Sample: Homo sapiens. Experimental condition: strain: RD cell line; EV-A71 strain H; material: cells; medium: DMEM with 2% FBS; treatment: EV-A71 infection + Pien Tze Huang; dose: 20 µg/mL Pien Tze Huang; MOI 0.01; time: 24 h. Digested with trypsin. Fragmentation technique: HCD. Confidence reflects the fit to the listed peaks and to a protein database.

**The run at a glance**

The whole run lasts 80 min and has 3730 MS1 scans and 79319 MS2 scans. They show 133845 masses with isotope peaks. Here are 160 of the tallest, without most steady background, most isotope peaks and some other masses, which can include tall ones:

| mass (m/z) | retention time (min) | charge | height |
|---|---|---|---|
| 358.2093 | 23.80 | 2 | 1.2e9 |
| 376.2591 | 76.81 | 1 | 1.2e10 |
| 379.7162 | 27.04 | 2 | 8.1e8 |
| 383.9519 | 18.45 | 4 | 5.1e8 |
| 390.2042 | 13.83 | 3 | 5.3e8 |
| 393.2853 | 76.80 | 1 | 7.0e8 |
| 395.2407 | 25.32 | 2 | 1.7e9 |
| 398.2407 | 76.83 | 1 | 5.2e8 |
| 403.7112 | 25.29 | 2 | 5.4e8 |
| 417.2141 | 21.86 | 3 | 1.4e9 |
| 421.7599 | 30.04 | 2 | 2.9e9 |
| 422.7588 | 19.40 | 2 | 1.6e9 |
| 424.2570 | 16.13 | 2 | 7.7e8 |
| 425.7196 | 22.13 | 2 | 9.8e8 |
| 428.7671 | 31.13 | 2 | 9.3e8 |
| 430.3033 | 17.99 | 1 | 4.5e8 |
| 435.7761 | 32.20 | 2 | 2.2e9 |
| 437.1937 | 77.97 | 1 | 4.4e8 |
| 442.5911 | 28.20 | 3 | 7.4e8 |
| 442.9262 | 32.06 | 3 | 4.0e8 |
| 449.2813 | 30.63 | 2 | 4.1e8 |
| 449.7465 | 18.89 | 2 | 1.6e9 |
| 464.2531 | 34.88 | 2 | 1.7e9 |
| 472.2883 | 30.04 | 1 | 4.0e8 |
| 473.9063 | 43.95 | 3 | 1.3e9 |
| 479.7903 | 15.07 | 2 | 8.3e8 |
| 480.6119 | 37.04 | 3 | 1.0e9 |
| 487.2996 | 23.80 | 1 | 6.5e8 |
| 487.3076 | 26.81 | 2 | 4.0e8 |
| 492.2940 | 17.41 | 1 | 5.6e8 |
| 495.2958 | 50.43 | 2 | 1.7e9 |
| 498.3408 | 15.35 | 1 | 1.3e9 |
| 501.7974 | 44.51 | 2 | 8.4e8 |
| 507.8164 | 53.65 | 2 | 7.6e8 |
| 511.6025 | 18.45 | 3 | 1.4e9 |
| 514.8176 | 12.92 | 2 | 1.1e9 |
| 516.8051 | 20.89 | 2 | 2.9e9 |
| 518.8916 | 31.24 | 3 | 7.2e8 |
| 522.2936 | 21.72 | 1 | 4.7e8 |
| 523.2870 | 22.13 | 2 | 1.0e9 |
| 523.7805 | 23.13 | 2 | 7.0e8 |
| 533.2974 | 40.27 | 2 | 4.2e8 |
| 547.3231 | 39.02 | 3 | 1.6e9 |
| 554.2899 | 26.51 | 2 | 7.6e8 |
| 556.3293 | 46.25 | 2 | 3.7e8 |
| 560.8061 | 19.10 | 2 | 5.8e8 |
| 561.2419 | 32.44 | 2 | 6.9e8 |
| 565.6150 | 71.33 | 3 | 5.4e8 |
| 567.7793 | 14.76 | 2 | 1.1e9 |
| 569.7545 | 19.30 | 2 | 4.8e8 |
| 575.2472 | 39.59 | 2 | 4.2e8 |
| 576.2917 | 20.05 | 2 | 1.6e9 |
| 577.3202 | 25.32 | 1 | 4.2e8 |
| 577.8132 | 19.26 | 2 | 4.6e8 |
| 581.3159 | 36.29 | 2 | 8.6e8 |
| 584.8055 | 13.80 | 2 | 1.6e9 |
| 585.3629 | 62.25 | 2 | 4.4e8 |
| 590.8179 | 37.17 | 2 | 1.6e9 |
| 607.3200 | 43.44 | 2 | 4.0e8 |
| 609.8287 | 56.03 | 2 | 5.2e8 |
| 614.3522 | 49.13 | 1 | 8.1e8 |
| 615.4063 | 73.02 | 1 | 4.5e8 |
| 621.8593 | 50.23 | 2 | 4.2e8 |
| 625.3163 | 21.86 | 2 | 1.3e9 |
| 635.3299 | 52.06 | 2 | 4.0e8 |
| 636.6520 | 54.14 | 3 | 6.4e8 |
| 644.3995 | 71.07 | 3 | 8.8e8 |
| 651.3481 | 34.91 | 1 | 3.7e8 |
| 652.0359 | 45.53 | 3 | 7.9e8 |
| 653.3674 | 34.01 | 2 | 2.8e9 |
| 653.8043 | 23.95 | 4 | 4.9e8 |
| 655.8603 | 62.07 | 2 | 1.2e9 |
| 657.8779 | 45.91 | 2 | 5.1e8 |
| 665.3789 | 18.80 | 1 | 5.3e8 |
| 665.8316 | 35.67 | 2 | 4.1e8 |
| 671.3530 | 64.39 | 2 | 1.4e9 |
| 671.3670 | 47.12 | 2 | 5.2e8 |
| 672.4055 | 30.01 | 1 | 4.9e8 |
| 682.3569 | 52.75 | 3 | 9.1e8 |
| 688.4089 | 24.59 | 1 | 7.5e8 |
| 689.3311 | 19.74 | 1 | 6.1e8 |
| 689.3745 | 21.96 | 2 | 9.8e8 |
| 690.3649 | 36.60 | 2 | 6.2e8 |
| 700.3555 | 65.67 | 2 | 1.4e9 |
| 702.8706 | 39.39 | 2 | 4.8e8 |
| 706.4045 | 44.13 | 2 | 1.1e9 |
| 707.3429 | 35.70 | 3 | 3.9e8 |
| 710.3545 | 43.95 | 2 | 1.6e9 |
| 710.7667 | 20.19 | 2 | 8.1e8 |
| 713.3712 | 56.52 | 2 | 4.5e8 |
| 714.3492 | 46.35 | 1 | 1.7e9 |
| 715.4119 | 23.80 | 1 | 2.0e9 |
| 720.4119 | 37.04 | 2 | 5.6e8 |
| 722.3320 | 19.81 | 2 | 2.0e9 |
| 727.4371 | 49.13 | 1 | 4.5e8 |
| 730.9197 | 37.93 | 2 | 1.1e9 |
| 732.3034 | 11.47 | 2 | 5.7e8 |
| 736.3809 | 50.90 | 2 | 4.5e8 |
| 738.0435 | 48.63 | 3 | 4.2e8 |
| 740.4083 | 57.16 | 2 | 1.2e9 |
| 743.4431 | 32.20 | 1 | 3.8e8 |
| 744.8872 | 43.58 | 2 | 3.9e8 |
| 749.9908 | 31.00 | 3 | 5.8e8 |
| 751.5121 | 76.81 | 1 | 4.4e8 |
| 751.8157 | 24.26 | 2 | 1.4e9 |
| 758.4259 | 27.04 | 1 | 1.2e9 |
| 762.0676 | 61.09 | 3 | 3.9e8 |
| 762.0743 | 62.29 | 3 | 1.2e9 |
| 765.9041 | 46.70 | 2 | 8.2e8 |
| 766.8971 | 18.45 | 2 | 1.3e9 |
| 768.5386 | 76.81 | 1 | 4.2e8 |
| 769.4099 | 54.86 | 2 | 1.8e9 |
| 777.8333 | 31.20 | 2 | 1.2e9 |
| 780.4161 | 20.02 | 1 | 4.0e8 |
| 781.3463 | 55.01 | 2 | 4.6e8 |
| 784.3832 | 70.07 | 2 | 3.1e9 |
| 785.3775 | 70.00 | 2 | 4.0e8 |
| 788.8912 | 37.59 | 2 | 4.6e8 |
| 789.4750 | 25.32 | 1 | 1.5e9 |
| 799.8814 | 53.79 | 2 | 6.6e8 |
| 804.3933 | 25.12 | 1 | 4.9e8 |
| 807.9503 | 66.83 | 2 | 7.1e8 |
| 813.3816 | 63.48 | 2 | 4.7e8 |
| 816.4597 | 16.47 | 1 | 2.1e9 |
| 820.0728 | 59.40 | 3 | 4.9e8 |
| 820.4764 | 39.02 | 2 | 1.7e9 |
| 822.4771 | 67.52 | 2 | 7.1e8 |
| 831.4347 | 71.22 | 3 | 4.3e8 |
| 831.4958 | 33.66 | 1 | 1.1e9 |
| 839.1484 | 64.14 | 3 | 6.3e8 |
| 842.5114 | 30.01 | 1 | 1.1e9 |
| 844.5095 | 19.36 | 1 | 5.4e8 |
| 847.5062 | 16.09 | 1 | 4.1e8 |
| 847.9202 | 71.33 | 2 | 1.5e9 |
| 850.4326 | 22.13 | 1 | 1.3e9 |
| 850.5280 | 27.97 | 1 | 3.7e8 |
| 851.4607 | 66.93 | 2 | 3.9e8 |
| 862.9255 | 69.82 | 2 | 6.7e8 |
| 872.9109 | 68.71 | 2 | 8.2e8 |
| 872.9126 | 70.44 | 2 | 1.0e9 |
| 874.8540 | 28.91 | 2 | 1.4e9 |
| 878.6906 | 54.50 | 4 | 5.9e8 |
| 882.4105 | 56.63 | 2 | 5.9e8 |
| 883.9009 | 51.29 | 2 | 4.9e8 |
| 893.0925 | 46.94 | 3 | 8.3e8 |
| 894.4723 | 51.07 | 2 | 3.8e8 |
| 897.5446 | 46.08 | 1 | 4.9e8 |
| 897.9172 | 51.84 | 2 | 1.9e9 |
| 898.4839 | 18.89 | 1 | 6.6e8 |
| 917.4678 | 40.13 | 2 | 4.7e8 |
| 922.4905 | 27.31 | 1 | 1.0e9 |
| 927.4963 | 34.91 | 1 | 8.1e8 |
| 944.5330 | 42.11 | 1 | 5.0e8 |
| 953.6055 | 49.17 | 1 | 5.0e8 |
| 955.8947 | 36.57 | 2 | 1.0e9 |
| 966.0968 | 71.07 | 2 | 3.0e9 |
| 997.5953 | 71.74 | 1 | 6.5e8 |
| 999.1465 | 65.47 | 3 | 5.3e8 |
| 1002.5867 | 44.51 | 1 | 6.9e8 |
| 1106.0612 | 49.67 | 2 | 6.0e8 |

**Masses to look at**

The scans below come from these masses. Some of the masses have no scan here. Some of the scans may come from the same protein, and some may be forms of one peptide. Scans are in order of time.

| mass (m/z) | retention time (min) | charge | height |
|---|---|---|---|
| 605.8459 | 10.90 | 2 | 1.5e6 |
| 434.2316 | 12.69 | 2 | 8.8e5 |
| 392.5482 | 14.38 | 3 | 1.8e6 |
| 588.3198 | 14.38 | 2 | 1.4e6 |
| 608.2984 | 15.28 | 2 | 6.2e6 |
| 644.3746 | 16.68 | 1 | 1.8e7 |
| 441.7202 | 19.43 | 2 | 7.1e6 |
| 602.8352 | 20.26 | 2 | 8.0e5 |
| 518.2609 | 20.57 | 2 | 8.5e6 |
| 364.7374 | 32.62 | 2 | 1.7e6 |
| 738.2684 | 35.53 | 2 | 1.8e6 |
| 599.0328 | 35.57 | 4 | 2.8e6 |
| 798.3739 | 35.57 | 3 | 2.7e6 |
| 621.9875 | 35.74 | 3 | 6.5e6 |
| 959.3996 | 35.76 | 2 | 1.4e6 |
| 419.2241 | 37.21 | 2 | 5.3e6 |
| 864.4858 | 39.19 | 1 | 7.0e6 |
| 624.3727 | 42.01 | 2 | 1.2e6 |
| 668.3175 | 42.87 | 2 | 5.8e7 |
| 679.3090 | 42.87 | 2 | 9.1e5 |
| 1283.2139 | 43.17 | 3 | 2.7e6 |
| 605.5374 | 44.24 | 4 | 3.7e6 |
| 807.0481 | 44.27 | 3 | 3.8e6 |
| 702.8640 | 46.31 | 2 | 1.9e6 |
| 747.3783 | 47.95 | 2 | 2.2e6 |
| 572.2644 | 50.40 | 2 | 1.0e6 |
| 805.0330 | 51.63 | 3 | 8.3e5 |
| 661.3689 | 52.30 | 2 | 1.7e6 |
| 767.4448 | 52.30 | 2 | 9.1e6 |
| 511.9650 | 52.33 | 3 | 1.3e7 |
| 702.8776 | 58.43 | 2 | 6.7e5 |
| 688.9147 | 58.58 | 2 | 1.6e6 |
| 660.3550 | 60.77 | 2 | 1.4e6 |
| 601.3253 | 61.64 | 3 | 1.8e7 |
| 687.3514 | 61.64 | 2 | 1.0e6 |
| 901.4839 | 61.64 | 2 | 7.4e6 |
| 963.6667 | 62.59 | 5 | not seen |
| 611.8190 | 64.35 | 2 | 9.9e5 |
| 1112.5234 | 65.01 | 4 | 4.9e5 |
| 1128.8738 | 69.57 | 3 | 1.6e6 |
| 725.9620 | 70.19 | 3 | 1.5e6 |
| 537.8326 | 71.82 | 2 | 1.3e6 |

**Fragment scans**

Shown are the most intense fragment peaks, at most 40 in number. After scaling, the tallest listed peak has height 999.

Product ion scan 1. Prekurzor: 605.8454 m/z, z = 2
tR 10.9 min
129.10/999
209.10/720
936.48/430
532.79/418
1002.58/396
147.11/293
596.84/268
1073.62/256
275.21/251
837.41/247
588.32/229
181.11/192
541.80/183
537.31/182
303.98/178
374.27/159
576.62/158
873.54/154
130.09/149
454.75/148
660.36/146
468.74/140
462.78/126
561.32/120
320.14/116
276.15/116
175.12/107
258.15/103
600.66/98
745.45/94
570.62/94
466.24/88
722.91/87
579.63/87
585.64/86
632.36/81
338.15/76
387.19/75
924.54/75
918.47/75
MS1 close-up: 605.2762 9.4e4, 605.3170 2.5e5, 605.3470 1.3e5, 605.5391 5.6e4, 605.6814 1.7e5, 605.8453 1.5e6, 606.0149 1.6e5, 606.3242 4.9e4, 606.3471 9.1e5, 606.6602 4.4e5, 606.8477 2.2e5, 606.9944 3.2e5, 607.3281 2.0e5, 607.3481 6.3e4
Top hit: HAEKIEEVKK
Match confidence: very strong
Source protein: Serrate RNA effector molecule homolog (SRRT, Q9BXP5)
Peak labels:
mz,ion
129.10,y1-H2O+
130.09,y1-NH3+
147.11,y1+
181.11,a2+
209.10,b2+
258.15,internal EK
275.21,y2+
320.14,b3-H2O+
338.15,b3+
374.27,y3+
466.24,b4+
468.74,b8++
532.79,b9++
537.31,y9++
561.32,b5-H2O+
596.84,precursor-H2O++
632.36,y5+
745.45,y6+
837.41,b7+
873.54,y7+
918.47,b8-H2O+
936.48,b8+
1002.58,y8+
1073.62,y9+

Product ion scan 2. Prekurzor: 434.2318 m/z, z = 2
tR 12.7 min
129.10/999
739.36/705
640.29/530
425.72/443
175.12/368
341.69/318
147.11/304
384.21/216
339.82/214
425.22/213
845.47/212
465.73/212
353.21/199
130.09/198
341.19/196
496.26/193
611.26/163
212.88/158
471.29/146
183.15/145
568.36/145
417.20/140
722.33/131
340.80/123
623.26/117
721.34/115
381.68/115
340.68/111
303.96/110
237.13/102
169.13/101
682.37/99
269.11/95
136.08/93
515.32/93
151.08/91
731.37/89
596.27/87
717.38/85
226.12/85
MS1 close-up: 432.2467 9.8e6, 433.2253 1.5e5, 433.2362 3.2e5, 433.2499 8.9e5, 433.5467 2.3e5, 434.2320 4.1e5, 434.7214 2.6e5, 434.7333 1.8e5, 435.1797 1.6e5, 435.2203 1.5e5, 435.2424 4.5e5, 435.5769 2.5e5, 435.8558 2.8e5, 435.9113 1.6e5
Top hit: KVGDDIAK plus a sodium ion in place of a proton (+21.982 Da), site not determined
Match confidence: weak
Source protein: Large ribosomal subunit protein uL11 (RPL12, P30050), if the peptide is right
Peak labels:
mz,ion
129.10,y1-H2O+
130.09,y1-NH3+
147.11,y1+
425.22,precursor-H2O++
425.72,precursor-NH3++
623.26,y6-NH3+
640.29,y6+
721.34,b7+
722.33,y7-NH3+
739.36,y7+

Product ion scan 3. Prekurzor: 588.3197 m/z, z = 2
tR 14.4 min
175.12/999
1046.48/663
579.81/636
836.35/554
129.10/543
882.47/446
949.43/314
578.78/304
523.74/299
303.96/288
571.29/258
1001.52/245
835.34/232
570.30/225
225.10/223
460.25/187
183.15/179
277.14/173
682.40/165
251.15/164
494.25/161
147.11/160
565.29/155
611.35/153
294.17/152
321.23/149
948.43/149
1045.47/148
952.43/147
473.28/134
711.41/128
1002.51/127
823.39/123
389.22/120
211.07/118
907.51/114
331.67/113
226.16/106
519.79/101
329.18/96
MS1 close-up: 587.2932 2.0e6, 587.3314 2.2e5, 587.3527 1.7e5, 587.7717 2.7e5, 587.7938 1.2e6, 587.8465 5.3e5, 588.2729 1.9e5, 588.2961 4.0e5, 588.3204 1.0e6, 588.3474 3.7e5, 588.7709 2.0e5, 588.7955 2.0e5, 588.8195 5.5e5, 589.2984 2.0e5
Top hit: HRAEAPPLER
Match confidence: very strong
Source protein: Interferon-inducible double-stranded RNA-dependent protein kinase activator A (PRKRA, O75569)
Peak labels:
mz,ion
175.12,y1+
277.14,b2-NH3+
294.17,b2+
331.67,b6++
494.25,b4+
519.79,y9++
565.29,b5+
579.81,precursor-NH3++
611.35,y5+
682.40,y6+
882.47,y8+
1001.52,b9+

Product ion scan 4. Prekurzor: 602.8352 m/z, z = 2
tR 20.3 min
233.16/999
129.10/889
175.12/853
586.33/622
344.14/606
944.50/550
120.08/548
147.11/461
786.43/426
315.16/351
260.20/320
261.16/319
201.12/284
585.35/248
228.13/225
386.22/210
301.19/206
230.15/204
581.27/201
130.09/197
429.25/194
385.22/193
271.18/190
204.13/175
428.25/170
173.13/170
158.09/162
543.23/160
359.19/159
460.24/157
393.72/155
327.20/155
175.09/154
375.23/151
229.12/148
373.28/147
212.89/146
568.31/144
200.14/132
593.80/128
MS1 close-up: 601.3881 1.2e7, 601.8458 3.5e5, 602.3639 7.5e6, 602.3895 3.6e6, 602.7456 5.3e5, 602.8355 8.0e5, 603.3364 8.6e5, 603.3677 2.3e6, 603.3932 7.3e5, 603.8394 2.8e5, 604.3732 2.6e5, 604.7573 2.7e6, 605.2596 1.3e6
Top hit: FISAPTKTPDK
Match confidence: very strong
Source protein: Procollagen galactosyltransferase 1 (COLGALT1, Q8NBJ5)
Peak labels:
mz,ion
120.08,imm(F)
129.10,y1-H2O+
130.09,y1-NH3+
147.11,y1+
233.16,a2+
261.16,b2+
327.20,internal PTK
359.19,y3+
393.72,y7++
428.25,internal PTKT
460.24,y4+
786.43,y7+
944.50,y9+

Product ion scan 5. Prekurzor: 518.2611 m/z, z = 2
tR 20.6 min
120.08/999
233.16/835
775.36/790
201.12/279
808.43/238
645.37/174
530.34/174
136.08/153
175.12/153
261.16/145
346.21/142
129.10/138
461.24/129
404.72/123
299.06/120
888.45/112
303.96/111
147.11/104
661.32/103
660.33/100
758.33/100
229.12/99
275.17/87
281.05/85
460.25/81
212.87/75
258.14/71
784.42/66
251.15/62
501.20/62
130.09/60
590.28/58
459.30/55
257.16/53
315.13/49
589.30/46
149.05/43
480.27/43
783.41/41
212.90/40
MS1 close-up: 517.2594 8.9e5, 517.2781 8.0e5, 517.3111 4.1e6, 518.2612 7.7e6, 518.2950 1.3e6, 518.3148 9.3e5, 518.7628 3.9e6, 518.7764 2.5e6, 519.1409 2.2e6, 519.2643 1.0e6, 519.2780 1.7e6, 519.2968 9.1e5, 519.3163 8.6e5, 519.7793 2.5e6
Top hit: FLNAEN[+0.9840]AQK
Match confidence: weak
Lower-ranked matches: FLN[+0.9840]AENAQK [very weak]
Source protein: Ran-specific GTPase-activating protein (RANBP1, P43487)
Peak labels (best match):
mz,ion
120.08,imm(F)
129.10,y1-H2O+
130.09,y1-NH3+
147.11,y1+
233.16,a2+
257.16,y2-H2O+
258.14,y2-NH3+
261.16,b2+
275.17,y2+
315.13,internal NAE
346.21,y3+
461.24,y4+
590.28,y5+
661.32,y6+
758.33,y7-NH3+
775.36,y7+
888.45,y8+

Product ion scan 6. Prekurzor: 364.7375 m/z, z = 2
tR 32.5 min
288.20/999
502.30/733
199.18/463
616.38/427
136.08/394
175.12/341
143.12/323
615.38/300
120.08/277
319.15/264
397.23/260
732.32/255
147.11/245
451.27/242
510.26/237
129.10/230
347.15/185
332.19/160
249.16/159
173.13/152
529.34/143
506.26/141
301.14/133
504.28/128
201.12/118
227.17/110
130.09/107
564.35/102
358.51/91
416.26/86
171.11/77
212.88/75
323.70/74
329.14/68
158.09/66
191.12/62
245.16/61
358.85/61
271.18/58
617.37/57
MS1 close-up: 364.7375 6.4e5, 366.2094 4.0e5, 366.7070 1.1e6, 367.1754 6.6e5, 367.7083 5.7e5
Top hit: LLGLGQK
Match confidence: moderate
Source protein: Nuclear autoantigenic sperm protein (NASP, P49321), if the peptide is right
Peak labels:
mz,ion
129.10,y1-H2O+
130.09,y1-NH3+
147.11,y1+
199.18,a2+
227.17,b2+
332.19,y3+
502.30,y5+
564.35,b6-H2O+
615.38,y6+

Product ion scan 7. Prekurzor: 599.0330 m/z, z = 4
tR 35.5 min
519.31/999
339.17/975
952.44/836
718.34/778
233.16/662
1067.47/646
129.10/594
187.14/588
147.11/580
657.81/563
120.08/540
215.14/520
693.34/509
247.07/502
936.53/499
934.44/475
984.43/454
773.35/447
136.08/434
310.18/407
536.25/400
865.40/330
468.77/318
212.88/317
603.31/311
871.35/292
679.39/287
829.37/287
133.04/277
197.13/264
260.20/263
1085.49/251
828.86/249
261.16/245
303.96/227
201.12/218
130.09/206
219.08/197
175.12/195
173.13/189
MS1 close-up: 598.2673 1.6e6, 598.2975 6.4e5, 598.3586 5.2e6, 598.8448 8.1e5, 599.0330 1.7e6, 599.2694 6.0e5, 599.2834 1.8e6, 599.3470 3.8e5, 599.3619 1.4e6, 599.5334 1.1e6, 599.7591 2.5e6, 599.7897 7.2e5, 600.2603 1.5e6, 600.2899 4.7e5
Top hit: LTVNYEQC[+57.0215]ASGVHGPEGFHYK
Match confidence: strong
Source protein: Interferon-induced, double-stranded RNA-activated protein kinase (EIF2AK2, P19525)
Peak labels:
mz,ion
120.08,imm(F)
129.10,y1-H2O+
130.09,y1-NH3+
133.04,imm(C(cam))
136.08,imm(Y)
147.11,y1+
187.14,a2+
197.13,b2-H2O+
215.14,b2+
310.18,y2+
536.25,y9++
657.81,y12++
693.34,y13++
773.35,y14++
828.86,y15-NH3++
829.37,y15-NH3++ M+1
934.44,y8+

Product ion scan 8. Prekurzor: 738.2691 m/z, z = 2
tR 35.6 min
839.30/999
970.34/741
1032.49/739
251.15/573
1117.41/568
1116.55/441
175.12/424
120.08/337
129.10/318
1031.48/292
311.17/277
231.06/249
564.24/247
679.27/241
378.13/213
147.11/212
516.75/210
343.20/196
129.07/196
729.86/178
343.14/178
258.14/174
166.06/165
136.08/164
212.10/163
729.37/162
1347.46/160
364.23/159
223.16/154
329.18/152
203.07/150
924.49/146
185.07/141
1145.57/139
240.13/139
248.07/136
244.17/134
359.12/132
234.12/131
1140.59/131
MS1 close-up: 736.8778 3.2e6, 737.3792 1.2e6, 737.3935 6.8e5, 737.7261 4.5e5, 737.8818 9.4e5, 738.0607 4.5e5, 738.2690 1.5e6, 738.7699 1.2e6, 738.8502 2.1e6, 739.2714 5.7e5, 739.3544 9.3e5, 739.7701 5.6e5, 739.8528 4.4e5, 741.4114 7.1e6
Top hit: GAN[+0.9840]DFMC[+57.0215]DEMER
Match confidence: very strong
Source protein: T-complex protein 1 subunit alpha (TCP1, P17987)
Peak labels:
mz,ion
120.08,imm(F)
129.07,b2+
175.12,y1+
359.12,b4+
378.13,internal N[+0.9840]DF
564.24,y4+
679.27,y5+
839.30,y6+
970.34,y7+
1117.41,y8+
1347.46,y10+

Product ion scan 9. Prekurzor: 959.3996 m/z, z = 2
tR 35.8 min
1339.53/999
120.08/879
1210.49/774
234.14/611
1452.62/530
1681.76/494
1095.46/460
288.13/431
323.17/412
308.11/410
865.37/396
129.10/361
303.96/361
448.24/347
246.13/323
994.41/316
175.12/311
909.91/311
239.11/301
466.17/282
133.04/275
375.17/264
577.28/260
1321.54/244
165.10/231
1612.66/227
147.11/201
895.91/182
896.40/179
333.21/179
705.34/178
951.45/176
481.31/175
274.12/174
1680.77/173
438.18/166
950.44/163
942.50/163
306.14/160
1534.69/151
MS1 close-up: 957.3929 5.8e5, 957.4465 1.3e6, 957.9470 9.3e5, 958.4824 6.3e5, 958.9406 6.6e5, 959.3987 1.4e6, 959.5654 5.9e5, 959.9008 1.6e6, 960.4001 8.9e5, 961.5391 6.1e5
Top hit: ASFC[+57.0215]LEDTEC[+57.0215]QEDVSK
Match confidence: very strong
Source protein: Lysyl oxidase homolog 3 (LOXL3, P58215)
Peak labels:
mz,ion
120.08,imm(F)
129.10,y1-H2O+
133.04,imm(C(cam))
147.11,y1+
234.14,y2+
246.13,internal C[+57.0215]L-CO
274.12,internal C[+57.0215]L
288.13,b3-H2O+
306.14,b3+
308.11,internal FC[+57.0215]
333.21,y3+
438.18,a4+
448.24,y4+
466.17,b4+
577.28,y5+
705.34,y6+
865.37,y7+
994.41,y8+
1095.46,y9+
1210.49,y10+
1321.54,y11-H2O+
1339.53,y11+
1452.62,y12+
1612.66,y13+

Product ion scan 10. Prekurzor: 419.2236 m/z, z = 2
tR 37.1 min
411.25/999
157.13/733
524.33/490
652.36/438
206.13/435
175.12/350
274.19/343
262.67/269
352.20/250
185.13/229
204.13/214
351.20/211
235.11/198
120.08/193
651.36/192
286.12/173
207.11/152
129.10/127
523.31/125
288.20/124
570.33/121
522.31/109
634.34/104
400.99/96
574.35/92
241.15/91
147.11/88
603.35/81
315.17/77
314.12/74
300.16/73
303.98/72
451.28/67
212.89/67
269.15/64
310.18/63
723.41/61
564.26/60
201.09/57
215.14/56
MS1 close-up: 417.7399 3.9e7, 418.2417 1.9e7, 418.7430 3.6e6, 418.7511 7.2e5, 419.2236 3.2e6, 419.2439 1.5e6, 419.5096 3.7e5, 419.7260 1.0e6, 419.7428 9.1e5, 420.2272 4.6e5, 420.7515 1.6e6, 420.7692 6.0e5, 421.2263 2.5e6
Top hit: C[+39.9949]GIIHVR
Match confidence: weak
Source protein: Serrate RNA effector molecule homolog (SRRT, Q9BXP5), if the peptide is right
Peak labels:
mz,ion
175.12,y1+
262.67,y4++
274.19,y2+
286.12,a3+
314.12,b3+
411.25,y3+
524.33,y4+
564.26,b5+

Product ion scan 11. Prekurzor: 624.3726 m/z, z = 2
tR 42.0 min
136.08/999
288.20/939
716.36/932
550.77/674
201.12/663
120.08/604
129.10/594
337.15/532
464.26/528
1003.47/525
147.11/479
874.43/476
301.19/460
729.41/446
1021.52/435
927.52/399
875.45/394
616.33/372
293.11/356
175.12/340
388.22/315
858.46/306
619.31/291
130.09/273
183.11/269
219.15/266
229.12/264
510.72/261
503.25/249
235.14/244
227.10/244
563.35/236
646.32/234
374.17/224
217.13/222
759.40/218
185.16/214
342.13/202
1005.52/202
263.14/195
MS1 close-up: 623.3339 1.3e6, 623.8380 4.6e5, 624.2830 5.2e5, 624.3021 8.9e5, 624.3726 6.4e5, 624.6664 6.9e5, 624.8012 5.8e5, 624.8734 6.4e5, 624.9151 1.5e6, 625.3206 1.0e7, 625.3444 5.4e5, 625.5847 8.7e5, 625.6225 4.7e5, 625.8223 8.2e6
Top hit: KEFDVKQILK
Match confidence: strong
Source protein: Kelch-like protein 5 (KLHL5, Q96PQ7)
Peak labels:
mz,ion
120.08,imm(F)
129.10,y1-H2O+
130.09,y1-NH3+
147.11,y1+
619.31,b5+
875.45,b7+
Another precursor seems to contribute: EVYELLDSPGK/2 at m/z 625.32, with b2+ 229.12, y3+ 301.19, y4+ 388.22, y6+ 616.33, y7+ 729.41, y8+ 858.46, y9+ 1021.52

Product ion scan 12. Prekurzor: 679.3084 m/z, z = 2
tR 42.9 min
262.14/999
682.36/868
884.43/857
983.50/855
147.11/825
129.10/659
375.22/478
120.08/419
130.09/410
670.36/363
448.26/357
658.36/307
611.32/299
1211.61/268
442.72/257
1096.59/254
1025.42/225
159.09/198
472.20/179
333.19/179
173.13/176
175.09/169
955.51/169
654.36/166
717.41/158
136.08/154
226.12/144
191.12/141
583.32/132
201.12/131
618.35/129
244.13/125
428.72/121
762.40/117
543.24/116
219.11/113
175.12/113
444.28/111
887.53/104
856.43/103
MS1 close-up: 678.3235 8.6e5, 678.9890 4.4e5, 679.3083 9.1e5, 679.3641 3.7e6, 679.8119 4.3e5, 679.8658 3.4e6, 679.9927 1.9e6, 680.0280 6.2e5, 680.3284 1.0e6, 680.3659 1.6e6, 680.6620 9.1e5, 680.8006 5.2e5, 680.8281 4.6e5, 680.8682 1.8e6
Top hit: FASENDLPEWK and a sodium ion in place of a proton (+21.982 Da), position not fixed by the fragments
Match confidence: very weak
Source protein: Ran-specific GTPase-activating protein (RANBP1, P43487), if the peptide is right
Peak labels:
mz,ion
120.08,imm(F)
129.10,y1-H2O+
130.09,y1-NH3+
147.11,y1+
159.09,imm(W)
191.12,a2+
219.11,b2+
333.19,y2+
442.72,y7-NH3++
654.36,y5-H2O+
884.43,y7-NH3+
1025.42,b9+

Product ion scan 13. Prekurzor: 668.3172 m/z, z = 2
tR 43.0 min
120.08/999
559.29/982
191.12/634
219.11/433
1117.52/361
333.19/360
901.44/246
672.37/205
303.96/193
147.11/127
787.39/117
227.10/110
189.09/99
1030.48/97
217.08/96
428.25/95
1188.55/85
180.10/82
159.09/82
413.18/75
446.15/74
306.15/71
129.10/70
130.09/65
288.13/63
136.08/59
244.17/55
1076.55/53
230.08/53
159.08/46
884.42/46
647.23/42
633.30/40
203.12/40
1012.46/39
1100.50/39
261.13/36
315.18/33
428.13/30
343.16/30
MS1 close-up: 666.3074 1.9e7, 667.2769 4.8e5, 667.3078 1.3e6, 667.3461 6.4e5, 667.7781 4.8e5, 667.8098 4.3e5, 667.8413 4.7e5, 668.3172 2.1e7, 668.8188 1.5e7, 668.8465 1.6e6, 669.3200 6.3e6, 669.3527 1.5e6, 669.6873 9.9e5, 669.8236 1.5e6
Top hit: FASENDLPEWK
Match confidence: very strong
Source protein: Ran-specific GTPase-activating protein (RANBP1, P43487)
Peak labels:
mz,ion
120.08,imm(F)
129.10,y1-H2O+
130.09,y1-NH3+
147.11,y1+
159.08,internal AS
159.09,imm(W)
189.09,internal SE-CO
191.12,a2+
217.08,internal SE
219.11,b2+
227.10,internal PE
230.08,internal ND
288.13,b3-H2O+
306.15,b3+
315.18,y2-H2O+
333.19,y2+
343.16,internal NDL
413.18,internal PEW
446.15,internal SEND
559.29,y4+
647.23,b6-NH3+
672.37,y5+
787.39,y6+
884.42,y7-NH3+
901.44,y7+
1012.46,y8-H2O+
1030.48,y8+
1100.50,y9-NH3+
1117.52,y9+
1188.55,y10+

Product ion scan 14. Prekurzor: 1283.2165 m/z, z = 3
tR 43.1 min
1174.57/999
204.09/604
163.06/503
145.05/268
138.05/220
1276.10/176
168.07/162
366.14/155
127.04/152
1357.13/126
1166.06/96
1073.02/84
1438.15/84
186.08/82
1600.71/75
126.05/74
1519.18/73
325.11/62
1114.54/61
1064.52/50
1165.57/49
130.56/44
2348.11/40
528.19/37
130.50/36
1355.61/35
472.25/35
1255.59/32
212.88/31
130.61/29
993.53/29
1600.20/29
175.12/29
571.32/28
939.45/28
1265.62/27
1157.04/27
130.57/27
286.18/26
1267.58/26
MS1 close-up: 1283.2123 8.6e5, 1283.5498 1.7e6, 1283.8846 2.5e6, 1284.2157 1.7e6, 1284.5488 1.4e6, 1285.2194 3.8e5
Top hit: TALWVATDHNMDN[+1702.5813]TSTVLR
Match confidence: strong
Source protein: Procollagen galactosyltransferase 1 (COLGALT1, Q8NBJ5)
Peak labels:
mz,ion
138.05,oxonium HexNAc fragment
168.07,oxonium HexNAc-2H2O
175.12,y1+
186.08,oxonium HexNAc-H2O
204.09,oxonium HexNAc
286.18,b3+
366.14,oxonium HexHexNAc
472.25,b4+
528.19,oxonium Hex2HexNAc
571.32,b5+
1073.02,Y0++
1174.57,Y1++
1276.10,Y2++
1355.61,b12+
1357.13,Y3++
1438.15,Y4++
1519.18,Y5++
2348.11,Y1+

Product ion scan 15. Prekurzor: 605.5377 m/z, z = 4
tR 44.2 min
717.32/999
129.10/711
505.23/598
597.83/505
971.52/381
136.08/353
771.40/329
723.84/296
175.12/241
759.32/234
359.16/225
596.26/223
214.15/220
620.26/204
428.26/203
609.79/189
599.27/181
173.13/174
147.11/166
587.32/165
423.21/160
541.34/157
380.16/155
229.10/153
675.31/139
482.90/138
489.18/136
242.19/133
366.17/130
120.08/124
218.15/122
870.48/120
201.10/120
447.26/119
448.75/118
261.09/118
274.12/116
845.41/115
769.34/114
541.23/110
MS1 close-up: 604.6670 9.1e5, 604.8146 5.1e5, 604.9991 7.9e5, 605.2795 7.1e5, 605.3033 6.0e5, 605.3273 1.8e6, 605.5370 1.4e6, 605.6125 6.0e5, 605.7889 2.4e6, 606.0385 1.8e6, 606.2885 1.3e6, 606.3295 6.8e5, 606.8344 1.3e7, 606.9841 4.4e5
Top hit: IC[+57.0215]ANHYITPMMELKPN[+0.9840]AGSDR
Match confidence: very strong
Source protein: Ran-specific GTPase-activating protein (RANBP1, P43487)
Peak labels:
mz,ion
136.08,imm(Y)
175.12,y1+
201.10,internal PM-CO
229.10,internal PM
242.19,internal LK
261.09,internal ME
274.12,b2+
359.16,y7++
380.16,b6++
423.21,y8++
482.90,y13+++
489.18,internal PMME
505.23,y5+
596.26,b5+
609.79,y11++
620.26,y6+
675.31,y12++
717.32,y7+
723.84,y13++
759.32,b6+
769.34,y20+++
845.41,y8+

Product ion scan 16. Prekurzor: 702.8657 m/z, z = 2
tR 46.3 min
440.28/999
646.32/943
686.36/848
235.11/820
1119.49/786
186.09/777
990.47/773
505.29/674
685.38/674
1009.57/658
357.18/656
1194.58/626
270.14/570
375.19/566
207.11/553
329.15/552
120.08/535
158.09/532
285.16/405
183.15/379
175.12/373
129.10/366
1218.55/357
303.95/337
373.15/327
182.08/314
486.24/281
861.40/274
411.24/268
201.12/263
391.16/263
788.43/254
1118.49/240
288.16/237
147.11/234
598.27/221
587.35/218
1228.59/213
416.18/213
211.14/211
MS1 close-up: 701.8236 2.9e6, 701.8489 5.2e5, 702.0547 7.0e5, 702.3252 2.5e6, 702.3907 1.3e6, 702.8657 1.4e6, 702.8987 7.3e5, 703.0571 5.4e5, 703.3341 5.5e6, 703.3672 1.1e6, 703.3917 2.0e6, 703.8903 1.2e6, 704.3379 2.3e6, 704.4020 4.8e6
Top hit: LPGFSDSNVIEAR
Match confidence: very strong
Source protein: a variant or close relative of Lysyl oxidase homolog 3 (LOXL3, P58215)
Peak labels:
mz,ion
120.08,imm(F)
158.09,y1-NH3+
175.12,y1+
183.15,a2+
211.14,b2+
587.35,y5+
646.32,y12++
788.43,y7+
990.47,y9+
1194.58,y11+

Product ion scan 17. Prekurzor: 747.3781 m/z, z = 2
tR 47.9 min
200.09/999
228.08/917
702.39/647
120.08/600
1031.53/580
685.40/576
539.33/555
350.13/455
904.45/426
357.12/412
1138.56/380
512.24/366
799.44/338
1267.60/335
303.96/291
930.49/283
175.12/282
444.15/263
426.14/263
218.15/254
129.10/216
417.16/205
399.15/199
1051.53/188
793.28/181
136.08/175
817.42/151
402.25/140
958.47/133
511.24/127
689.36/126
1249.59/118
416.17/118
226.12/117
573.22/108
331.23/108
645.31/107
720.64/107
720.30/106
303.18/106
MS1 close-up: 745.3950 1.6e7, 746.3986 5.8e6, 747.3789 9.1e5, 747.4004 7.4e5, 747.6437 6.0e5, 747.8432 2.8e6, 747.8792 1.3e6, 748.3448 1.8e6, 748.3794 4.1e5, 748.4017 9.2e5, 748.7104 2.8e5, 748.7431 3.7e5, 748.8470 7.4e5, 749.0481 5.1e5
Top hit: SDFITMNPSVVQR
Match confidence: very strong
Source protein: CMP-N-acetylneuraminate-poly-alpha-2,8-sialyltransferase (ST8SIA4, Q92187)
Peak labels:
mz,ion
120.08,imm(F)
175.12,y1+
303.18,y2+
350.13,b3+
402.25,y3+
685.40,y6+
799.44,y7+
930.49,y8+
1031.53,y9+

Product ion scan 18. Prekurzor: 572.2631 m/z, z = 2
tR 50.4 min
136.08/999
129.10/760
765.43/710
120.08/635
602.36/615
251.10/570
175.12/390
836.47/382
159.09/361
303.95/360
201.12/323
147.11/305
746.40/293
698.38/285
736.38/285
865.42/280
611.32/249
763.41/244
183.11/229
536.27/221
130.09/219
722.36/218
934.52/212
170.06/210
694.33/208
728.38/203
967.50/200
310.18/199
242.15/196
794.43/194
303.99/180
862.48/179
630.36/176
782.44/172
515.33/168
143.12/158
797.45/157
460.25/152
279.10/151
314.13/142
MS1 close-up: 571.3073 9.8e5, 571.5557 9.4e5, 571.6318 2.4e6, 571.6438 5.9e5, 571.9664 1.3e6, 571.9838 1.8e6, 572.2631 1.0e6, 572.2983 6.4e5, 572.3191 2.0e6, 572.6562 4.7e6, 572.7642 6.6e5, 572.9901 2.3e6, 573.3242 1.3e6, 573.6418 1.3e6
Top hit: DYESLVMMR
Match confidence: very strong
Source protein: DnaJ homolog subfamily C member 17 (DNAJC17, Q9NVM6)
Peak labels:
mz,ion
136.08,imm(Y)
175.12,y1+
251.10,a2+
279.10,b2+
536.27,y4+
736.38,y6+
865.42,y7+
Another precursor seems to contribute: EVNKFQMAYSNLLR/3 at m/z 571.63, with y4+ 515.33, y5+ 602.36, y6+ 765.43, y7+ 836.47, y8+ 967.50

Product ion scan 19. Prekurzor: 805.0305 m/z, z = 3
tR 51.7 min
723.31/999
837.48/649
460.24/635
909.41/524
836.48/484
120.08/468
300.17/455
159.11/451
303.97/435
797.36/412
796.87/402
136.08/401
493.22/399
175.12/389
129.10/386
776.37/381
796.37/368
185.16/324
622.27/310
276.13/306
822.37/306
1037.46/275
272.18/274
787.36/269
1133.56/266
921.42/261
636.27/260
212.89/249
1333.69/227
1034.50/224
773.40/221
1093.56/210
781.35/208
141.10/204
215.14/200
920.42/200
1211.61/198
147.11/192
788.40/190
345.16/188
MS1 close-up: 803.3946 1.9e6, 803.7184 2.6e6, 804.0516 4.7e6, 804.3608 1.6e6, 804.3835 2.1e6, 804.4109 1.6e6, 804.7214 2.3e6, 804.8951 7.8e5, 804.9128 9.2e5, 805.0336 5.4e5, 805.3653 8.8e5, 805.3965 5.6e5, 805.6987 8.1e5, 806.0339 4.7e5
Top hit: IWLDNLSC[+57.0215]SGTEQSVTEC[+57.0215]ASR
Match confidence: strong
Source protein: Lysyl oxidase homolog 3 (LOXL3, P58215)
Peak labels:
mz,ion
175.12,y1+
272.18,a2+
300.17,b2+
493.22,y4+
622.27,y5+
723.31,y6+
822.37,y7+
909.41,y8+
1037.46,y9+

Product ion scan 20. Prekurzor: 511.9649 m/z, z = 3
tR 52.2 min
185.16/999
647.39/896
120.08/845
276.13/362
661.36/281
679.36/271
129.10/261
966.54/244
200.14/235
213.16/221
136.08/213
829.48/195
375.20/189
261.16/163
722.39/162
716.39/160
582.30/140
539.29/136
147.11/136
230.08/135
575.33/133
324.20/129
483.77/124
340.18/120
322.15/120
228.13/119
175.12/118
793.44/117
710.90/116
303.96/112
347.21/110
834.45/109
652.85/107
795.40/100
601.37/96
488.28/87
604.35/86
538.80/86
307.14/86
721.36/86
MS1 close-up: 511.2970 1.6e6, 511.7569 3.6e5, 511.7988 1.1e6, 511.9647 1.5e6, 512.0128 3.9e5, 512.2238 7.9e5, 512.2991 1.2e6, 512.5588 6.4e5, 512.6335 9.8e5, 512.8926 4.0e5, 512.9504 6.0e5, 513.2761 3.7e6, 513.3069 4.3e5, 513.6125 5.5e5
Top hit: LVNLQHLDLLNNK
Match confidence: very strong
Source protein: Leucine-rich repeat-containing protein 59 (LRRC59, Q96AG4)
Peak labels:
mz,ion
129.10,y1-H2O+
147.11,y1+
185.16,a2+
200.14,internal NL-CO
213.16,b2+
228.13,internal NL
261.16,y2+
375.20,y3+
483.77,y8++
488.28,y4+
538.80,y9-H2O++
539.29,y9-NH3++
601.37,y5+
604.35,y10++
652.85,y11-NH3++
661.36,y11++
710.90,y12++
716.39,y6+
829.48,y7+
966.54,y8+

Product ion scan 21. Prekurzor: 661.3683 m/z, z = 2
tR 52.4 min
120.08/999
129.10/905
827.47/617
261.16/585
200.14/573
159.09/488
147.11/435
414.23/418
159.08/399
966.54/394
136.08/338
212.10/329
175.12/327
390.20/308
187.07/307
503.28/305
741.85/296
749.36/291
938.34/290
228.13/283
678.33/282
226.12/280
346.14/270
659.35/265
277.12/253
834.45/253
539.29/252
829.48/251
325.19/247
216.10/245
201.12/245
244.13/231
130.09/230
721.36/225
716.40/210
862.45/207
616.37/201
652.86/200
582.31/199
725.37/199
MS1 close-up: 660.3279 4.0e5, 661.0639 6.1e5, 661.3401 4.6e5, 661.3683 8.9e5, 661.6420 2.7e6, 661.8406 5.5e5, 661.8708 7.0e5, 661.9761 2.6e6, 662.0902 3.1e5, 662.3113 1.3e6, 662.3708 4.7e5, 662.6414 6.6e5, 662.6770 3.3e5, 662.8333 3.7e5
Against scan 20, this peptide measures about 212.15 Da lighter. The peaks in common include scan 20's y1+, y2+, y6+, y7+ and y8+.
Top hit: NLQHLDLLNNK
Match confidence: very strong
Source protein: Leucine-rich repeat-containing protein 59 (LRRC59, Q96AG4)
Peak labels:
mz,ion
129.10,y1-H2O+
130.09,y1-NH3+
147.11,y1+
200.14,a2+
228.13,b2+
244.13,y2-NH3+
261.16,y2+
539.29,y9-NH3++
652.86,precursor-NH3++
716.40,y6+
721.36,b6+
829.48,y7+
834.45,b7+
966.54,y8+

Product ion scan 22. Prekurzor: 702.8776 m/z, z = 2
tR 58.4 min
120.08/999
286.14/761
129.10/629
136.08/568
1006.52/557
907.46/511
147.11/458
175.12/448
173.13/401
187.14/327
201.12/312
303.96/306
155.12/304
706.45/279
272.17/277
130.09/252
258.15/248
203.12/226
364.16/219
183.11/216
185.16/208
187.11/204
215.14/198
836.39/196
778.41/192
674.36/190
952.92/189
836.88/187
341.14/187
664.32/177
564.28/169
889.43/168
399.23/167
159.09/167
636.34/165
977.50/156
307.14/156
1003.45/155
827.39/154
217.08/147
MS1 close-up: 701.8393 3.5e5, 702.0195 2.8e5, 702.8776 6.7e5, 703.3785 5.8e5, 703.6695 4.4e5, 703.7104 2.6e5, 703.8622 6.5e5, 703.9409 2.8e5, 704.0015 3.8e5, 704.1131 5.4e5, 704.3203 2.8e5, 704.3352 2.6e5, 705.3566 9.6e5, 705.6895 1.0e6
Top hit: DGLIVETLTVGC[+57.0215]K
Match confidence: very strong
Source protein: Zinc finger MYND domain-containing protein 11 (ZMYND11, Q15326)
Peak labels:
mz,ion
129.10,y1-H2O+
130.09,y1-NH3+
147.11,y1+
258.15,a3+
286.14,b3+
307.14,y2+
364.16,y3+
399.23,b4+
564.28,y5+
778.41,y7+
907.46,y8+
1006.52,y9+

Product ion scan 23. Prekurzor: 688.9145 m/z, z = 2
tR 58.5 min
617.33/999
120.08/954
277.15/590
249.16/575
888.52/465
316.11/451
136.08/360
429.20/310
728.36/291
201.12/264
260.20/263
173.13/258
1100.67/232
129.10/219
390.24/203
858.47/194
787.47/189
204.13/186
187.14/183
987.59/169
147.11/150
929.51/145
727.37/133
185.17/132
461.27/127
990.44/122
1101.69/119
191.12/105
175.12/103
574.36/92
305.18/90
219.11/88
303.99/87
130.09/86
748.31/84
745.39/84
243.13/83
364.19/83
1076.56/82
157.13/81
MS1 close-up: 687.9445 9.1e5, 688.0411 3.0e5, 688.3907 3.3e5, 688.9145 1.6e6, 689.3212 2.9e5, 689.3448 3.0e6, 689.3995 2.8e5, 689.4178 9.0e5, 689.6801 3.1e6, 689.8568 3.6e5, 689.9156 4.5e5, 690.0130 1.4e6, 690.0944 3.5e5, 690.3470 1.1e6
Top hit: YILVTGGVISGIGK
Match confidence: very strong
Source protein: CTP synthase 1 (CTPS1, P17812) (or a close relative)
Peak labels:
mz,ion
129.10,y1-H2O+
130.09,y1-NH3+
136.08,imm(Y)
147.11,y1+
204.13,y2+
249.16,a2+
277.15,b2+
390.24,b3+
461.27,y5+
574.36,y6+
787.47,y9+
888.52,y10+
987.59,y11+
1100.67,y12+
Another precursor seems to contribute: VTTMDAELEFAIQPNTTGK/3 at m/z 689.35, with b2+ 201.12, y3+ 305.18, y6+ 617.33, y7+ 745.39, y8+ 858.47, y9+ 929.51, b9+ 990.44

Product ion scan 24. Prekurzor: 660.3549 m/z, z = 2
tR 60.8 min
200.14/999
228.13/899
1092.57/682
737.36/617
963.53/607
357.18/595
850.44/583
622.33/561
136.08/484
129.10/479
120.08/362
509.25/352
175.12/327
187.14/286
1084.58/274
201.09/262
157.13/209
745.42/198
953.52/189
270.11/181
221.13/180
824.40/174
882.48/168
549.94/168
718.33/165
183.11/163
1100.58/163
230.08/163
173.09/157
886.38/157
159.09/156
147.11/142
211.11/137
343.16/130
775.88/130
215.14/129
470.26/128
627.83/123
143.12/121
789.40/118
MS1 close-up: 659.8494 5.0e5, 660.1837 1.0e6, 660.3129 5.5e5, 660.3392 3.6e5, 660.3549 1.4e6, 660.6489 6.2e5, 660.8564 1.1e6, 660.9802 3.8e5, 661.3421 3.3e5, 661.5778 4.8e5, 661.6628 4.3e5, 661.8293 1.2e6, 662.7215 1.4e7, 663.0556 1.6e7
Top hit: NLELLDLGYNR
Match confidence: very strong
Source protein: Leucine-rich repeat transmembrane neuronal protein 3 (LRRTM3, Q86VH5)
Peak labels:
mz,ion
136.08,imm(Y)
175.12,y1+
200.14,a2+
211.11,b2-NH3+
228.13,b2+
357.18,b3+
470.26,b4+
509.25,y4+
622.33,y5+
737.36,y6+
850.44,y7+
963.53,y8+
1092.57,y9+

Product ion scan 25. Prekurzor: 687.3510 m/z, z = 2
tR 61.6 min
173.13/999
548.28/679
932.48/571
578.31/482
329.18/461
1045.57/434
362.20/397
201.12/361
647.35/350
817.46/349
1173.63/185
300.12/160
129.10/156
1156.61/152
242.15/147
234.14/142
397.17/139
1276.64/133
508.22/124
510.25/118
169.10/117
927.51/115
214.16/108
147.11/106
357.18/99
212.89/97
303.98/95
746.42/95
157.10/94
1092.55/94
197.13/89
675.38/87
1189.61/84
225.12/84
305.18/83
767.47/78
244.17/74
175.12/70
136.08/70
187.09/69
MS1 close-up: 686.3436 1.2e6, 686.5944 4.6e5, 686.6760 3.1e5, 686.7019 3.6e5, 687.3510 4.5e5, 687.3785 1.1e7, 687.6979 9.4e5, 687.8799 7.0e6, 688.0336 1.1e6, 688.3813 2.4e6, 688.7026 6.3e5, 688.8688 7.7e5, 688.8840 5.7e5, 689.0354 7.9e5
Top hit: PSDFC[+57.0215]GLTHLVK
Match confidence: strong
Source protein: Leucine-rich repeat-containing protein 59 (LRRC59, Q96AG4)
Peak labels:
mz,ion
129.10,y1-H2O+
147.11,y1+
157.10,a2+
300.12,b3+
508.22,b9++
767.47,y7+
927.51,y8+
1189.61,y10+
1276.64,y11+

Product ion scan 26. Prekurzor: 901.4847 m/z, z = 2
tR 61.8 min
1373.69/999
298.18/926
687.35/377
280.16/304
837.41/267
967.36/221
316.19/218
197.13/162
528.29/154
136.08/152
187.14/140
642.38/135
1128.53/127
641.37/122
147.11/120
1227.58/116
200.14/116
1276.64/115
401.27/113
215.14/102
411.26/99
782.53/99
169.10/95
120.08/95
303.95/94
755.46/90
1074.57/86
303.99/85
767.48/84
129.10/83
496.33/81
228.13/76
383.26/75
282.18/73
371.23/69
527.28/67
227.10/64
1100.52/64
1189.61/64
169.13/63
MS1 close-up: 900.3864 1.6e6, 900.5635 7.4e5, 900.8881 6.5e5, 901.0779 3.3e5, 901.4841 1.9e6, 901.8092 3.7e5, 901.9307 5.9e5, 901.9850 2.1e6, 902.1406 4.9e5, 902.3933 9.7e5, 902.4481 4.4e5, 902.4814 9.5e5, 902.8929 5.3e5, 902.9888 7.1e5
Against scan 25, this peptide measures about 428.27 Da heavier. The two peak together, so the shorter may have broken off the longer in the ion source. Recurring here: that scan's y1+, y7+, y10+ and y11+.
Top hit: LTTLPSDFC[+57.0215]GLTHLVK
Match confidence: very strong
Source protein: Leucine-rich repeat-containing protein 59 (LRRC59, Q96AG4)
Peak labels:
mz,ion
120.08,imm(F)
129.10,y1-H2O+
147.11,y1+
187.14,a2+
197.13,b2-H2O+
215.14,b2+
298.18,b3-H2O+
316.19,b3+
411.26,b4-H2O+
496.33,y4+
687.35,y12++
767.48,y7+
1074.57,y9+
1189.61,y10+
1276.64,y11+
1373.69,y12+

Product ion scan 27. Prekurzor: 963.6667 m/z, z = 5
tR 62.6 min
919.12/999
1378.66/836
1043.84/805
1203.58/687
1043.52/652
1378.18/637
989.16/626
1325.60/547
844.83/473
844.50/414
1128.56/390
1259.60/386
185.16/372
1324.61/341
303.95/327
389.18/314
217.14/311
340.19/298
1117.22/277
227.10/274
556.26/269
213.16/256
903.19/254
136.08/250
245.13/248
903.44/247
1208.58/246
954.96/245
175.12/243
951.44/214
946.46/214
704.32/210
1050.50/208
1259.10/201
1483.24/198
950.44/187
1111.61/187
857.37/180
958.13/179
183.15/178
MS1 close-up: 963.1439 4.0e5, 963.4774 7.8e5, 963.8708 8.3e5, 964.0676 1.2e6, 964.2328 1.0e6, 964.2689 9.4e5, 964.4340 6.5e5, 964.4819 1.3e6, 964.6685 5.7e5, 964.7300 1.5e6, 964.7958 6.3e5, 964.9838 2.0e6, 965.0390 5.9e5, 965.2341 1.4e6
Top hit: unknown

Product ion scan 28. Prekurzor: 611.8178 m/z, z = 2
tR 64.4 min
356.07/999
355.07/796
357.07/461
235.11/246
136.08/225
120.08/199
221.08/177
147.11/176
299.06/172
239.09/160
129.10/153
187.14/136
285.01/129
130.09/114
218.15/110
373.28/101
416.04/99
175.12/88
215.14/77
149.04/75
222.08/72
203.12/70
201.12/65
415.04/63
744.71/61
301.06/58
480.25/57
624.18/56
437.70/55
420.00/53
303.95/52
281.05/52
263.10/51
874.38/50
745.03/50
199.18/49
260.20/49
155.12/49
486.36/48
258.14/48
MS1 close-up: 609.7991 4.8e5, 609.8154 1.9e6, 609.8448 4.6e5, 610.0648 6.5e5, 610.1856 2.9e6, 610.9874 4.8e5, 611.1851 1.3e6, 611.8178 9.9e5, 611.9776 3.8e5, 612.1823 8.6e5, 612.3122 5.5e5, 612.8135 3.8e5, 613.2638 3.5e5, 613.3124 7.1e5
Top hit: IC[+47.9847]DDELILIK
Match confidence: very weak
Source protein: T-complex protein 1 subunit alpha (TCP1, P17987), if the peptide is right
Peak labels:
mz,ion
129.10,y1-H2O+
130.09,y1-NH3+
147.11,y1+
260.20,y2+
373.28,y3+
486.36,y4+
624.18,b5+

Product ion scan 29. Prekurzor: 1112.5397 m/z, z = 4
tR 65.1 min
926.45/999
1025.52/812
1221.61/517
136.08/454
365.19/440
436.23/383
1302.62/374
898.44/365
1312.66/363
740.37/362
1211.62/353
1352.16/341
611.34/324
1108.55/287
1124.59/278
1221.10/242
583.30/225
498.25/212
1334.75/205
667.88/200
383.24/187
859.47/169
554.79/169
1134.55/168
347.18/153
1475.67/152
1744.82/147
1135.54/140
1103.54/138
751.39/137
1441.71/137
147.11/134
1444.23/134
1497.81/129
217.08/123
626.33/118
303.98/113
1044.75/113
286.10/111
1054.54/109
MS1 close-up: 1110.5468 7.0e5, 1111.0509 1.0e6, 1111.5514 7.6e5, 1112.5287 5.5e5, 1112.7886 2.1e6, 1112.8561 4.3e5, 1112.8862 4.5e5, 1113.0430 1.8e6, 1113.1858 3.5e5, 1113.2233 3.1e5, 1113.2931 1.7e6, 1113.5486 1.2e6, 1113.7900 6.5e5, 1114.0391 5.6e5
Top hit: NLHAFSVEPLLIYPTHYTGDDGYVSDTETSVVWNNEHVK
Match confidence: very strong
Source protein: Procollagen galactosyltransferase 1 (COLGALT1, Q8NBJ5)
Peak labels:
mz,ion
136.08,imm(Y)
147.11,y1+
217.08,internal DT
347.18,b3-H2O+
365.19,b3+
383.24,y3+
436.23,b4+
498.25,b9++
554.79,b10++
583.30,b5+
611.34,b11++
626.33,y5+
667.88,b12++
740.37,y6+
751.39,b7-H2O+
898.44,b8+
926.45,y7+
1025.52,y8+
1124.59,y9+
1211.62,y10+
1221.10,b22++
1221.61,b22++ M+1
1302.62,b23++
1312.66,y11+
1334.75,b12+
1352.16,b24++
1441.71,y12+
1475.67,y26++
1497.81,b13+
1744.82,y15+

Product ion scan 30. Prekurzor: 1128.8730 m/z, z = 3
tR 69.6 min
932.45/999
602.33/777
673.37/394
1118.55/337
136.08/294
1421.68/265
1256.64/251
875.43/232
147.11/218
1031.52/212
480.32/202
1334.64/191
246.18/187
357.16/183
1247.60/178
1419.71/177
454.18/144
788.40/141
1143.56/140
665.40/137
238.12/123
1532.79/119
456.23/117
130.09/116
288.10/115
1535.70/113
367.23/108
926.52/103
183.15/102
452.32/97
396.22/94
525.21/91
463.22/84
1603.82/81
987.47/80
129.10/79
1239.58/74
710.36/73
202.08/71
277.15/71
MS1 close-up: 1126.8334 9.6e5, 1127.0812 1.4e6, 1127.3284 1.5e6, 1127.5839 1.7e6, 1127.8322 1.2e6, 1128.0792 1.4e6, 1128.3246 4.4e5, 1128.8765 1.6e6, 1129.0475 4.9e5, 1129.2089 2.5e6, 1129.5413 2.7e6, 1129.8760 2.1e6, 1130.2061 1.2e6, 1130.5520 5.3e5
Top hit: VGLPIGQGGFGC[+57.0215]IYLADMNSSESVGSDAPC[+57.0215]VVK
Match confidence: very strong
Source protein: Serine/threonine-protein kinase VRK1 (VRK1, Q99986)
Peak labels:
mz,ion
129.10,a2+
130.09,y1-NH3+
136.08,imm(Y)
147.11,y1+
202.08,internal NS
246.18,y2+
277.15,internal IY
357.16,internal PC[+57.0215]V
367.23,b4+
396.22,internal PIGQ
452.32,a5+
456.23,internal PC[+57.0215]VV
463.22,internal YLAD
480.32,b5+
602.33,y5+
665.40,b7+
673.37,y6+
788.40,y7+
875.43,y8+
926.52,b10+
932.45,y9+
1031.52,y10+
1118.55,y11+
1143.56,b12+
1247.60,y12+
1256.64,b13+
1334.64,y13+
1419.71,b14+
1532.79,b15+
1535.70,y15+
1603.82,b16+

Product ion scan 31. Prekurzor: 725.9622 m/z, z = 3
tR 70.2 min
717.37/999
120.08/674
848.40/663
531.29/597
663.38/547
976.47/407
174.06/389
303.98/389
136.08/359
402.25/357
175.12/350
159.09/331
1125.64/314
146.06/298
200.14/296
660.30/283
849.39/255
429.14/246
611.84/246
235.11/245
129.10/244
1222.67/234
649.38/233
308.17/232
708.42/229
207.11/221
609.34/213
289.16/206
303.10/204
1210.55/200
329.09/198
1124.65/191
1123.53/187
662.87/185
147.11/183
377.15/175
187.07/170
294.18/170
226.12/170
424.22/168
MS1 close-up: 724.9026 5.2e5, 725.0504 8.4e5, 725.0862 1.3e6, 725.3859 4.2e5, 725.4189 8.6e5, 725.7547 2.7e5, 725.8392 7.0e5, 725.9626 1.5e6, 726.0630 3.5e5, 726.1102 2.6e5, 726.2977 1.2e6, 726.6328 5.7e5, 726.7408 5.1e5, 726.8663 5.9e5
Top hit: [+42.0106]-MEGC[+57.0215]MGEESFQMWELNR
Match confidence: very strong
Source protein: Nestin (NES, P48681)
Peak labels:
mz,ion
120.08,imm(F)
146.06,a1+
159.09,imm(W)
174.06,b1+
175.12,y1+
187.07,internal EG
207.11,internal SF-CO
235.11,internal SF
289.16,y2+
303.10,b2+
402.25,y3+
531.29,y4+
717.37,y5+
848.40,y6+
976.47,y7+
1123.53,y8+
1210.55,y9+

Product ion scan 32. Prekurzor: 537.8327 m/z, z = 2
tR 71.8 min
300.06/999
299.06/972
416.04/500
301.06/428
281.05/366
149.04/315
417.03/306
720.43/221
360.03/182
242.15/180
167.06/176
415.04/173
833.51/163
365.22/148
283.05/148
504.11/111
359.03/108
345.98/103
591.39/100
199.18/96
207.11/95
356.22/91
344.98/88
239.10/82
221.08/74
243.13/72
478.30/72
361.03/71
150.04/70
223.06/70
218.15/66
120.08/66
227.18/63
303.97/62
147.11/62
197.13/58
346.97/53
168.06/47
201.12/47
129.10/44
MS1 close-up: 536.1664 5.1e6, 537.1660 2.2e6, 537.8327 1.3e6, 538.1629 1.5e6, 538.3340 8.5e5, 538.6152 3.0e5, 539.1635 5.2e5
Top hit: IIQELAIFK
Match confidence: strong
Source protein: Sacsin (SACS, Q9NZJ4)
Peak labels:
mz,ion
120.08,imm(F)
129.10,y1-H2O+
147.11,y1+
199.18,a2+
227.18,b2+
478.30,y4+
591.39,y5+
720.43,y6+

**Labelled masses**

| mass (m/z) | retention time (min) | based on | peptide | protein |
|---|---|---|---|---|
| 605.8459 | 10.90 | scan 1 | HAEKIEEVKK | SRRT |
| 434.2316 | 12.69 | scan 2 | KVGDDIAK + a sodium ion in place of a proton (+21.982 Da) (site open) (only a guess) | RPL12, if the peptide is right |
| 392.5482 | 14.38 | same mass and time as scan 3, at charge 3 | HRAEAPPLER | PRKRA |
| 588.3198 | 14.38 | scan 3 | HRAEAPPLER | PRKRA |
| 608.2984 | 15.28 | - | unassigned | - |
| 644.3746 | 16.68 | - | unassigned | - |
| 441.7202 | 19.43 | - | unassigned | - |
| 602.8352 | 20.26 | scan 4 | FISAPTKTPDK | COLGALT1 |
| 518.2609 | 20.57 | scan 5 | FLNAEN[+0.9840]AQK (site uncertain) | RANBP1 |
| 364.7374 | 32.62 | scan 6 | LLGLGQK (uncertain) | NASP, if the peptide is right |
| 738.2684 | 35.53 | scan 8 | GAN[+0.9840]DFMC[+57.0215]DEMER | TCP1 |
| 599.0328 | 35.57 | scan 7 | LTVNYEQC[+57.0215]ASGVHGPEGFHYK | EIF2AK2 |
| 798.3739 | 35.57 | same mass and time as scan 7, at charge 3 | LTVNYEQC[+57.0215]ASGVHGPEGFHYK | EIF2AK2 |
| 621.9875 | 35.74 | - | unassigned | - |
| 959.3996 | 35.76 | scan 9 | ASFC[+57.0215]LEDTEC[+57.0215]QEDVSK | LOXL3 |
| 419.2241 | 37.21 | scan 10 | C[+39.9949]GIIHVR (uncertain) | SRRT, if the peptide is right |
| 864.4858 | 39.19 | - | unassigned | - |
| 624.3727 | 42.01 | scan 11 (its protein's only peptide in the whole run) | KEFDVKQILK | KLHL5 (rests on one peptide) |
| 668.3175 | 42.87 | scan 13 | FASENDLPEWK | RANBP1 |
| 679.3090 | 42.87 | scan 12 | FASENDLPEWK with a sodium ion in place of a proton (+21.982 Da); the site is not settled (only a guess) | RANBP1, if the peptide is right |
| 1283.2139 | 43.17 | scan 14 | TALWVATDHNMDN[+1702.5813]TSTVLR | COLGALT1 |
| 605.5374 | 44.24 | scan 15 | IC[+57.0215]ANHYITPMMELKPN[+0.9840]AGSDR | RANBP1 |
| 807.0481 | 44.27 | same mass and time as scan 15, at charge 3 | IC[+57.0215]ANHYITPMMELKPN[+0.9840]AGSDR | RANBP1 |
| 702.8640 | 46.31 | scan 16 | LPGFSDSNVIEAR | a variant or close relative of LOXL3 |
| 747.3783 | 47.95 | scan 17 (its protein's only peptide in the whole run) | SDFITMNPSVVQR | ST8SIA4 (rests on one peptide) |
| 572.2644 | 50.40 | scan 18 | DYESLVMMR | DNAJC17 |
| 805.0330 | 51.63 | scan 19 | IWLDNLSC[+57.0215]SGTEQSVTEC[+57.0215]ASR | LOXL3 |
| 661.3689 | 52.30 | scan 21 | NLQHLDLLNNK | LRRC59 |
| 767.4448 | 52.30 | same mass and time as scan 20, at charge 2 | LVNLQHLDLLNNK | LRRC59 |
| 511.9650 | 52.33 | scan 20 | LVNLQHLDLLNNK | LRRC59 |
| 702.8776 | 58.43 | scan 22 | DGLIVETLTVGC[+57.0215]K | ZMYND11 |
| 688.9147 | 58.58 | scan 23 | YILVTGGVISGIGK | CTPS1 (or a close relative) |
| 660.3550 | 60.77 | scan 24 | NLELLDLGYNR | LRRTM3 |
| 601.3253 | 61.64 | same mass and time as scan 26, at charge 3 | LTTLPSDFC[+57.0215]GLTHLVK | LRRC59 |
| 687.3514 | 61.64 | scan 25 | PSDFC[+57.0215]GLTHLVK | LRRC59 |
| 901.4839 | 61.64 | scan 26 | LTTLPSDFC[+57.0215]GLTHLVK | LRRC59 |
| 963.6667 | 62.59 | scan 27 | unassigned | - |
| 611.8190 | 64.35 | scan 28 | IC[+47.9847]DDELILIK (only a guess) | TCP1, if the peptide is right |
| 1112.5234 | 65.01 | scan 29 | NLHAFSVEPLLIYPTHYTGDDGYVSDTETSVVWNNEHVK | COLGALT1 |
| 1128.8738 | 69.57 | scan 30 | VGLPIGQGGFGC[+57.0215]IYLADMNSSESVGSDAPC[+57.0215]VVK | VRK1 |
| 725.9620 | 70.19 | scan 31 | [+42.0106]-MEGC[+57.0215]MGEESFQMWELNR | NES |
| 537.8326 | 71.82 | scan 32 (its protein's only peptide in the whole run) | IIQELAIFK | SACS (rests on one peptide) |

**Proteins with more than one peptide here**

- Scans 4, 14 and 29: 3 peptides of Procollagen galactosyltransferase 1 (COLGALT1, Q8NBJ5). These scans cover residues 84-102, 327-337 and 545-583 of its 622 residues.
- Scans 5, 13 and 15: 3 peptides of Ran-specific GTPase-activating protein (RANBP1, P43487). These scans cover residues 58-68, 98-118 and 142-150 of its 201 residues. Scan 12 may belong here too.
- Scans 9, 16 and 19: 3 peptides of Lysyl oxidase homolog 3 (LOXL3, P58215) or of its close relatives.
- Scans 20, 21, 25 and 26: 4 peptides of Leucine-rich repeat-containing protein 59 (LRRC59, Q96AG4). These scans cover residues 51-66 and 84-96 of its 307 residues.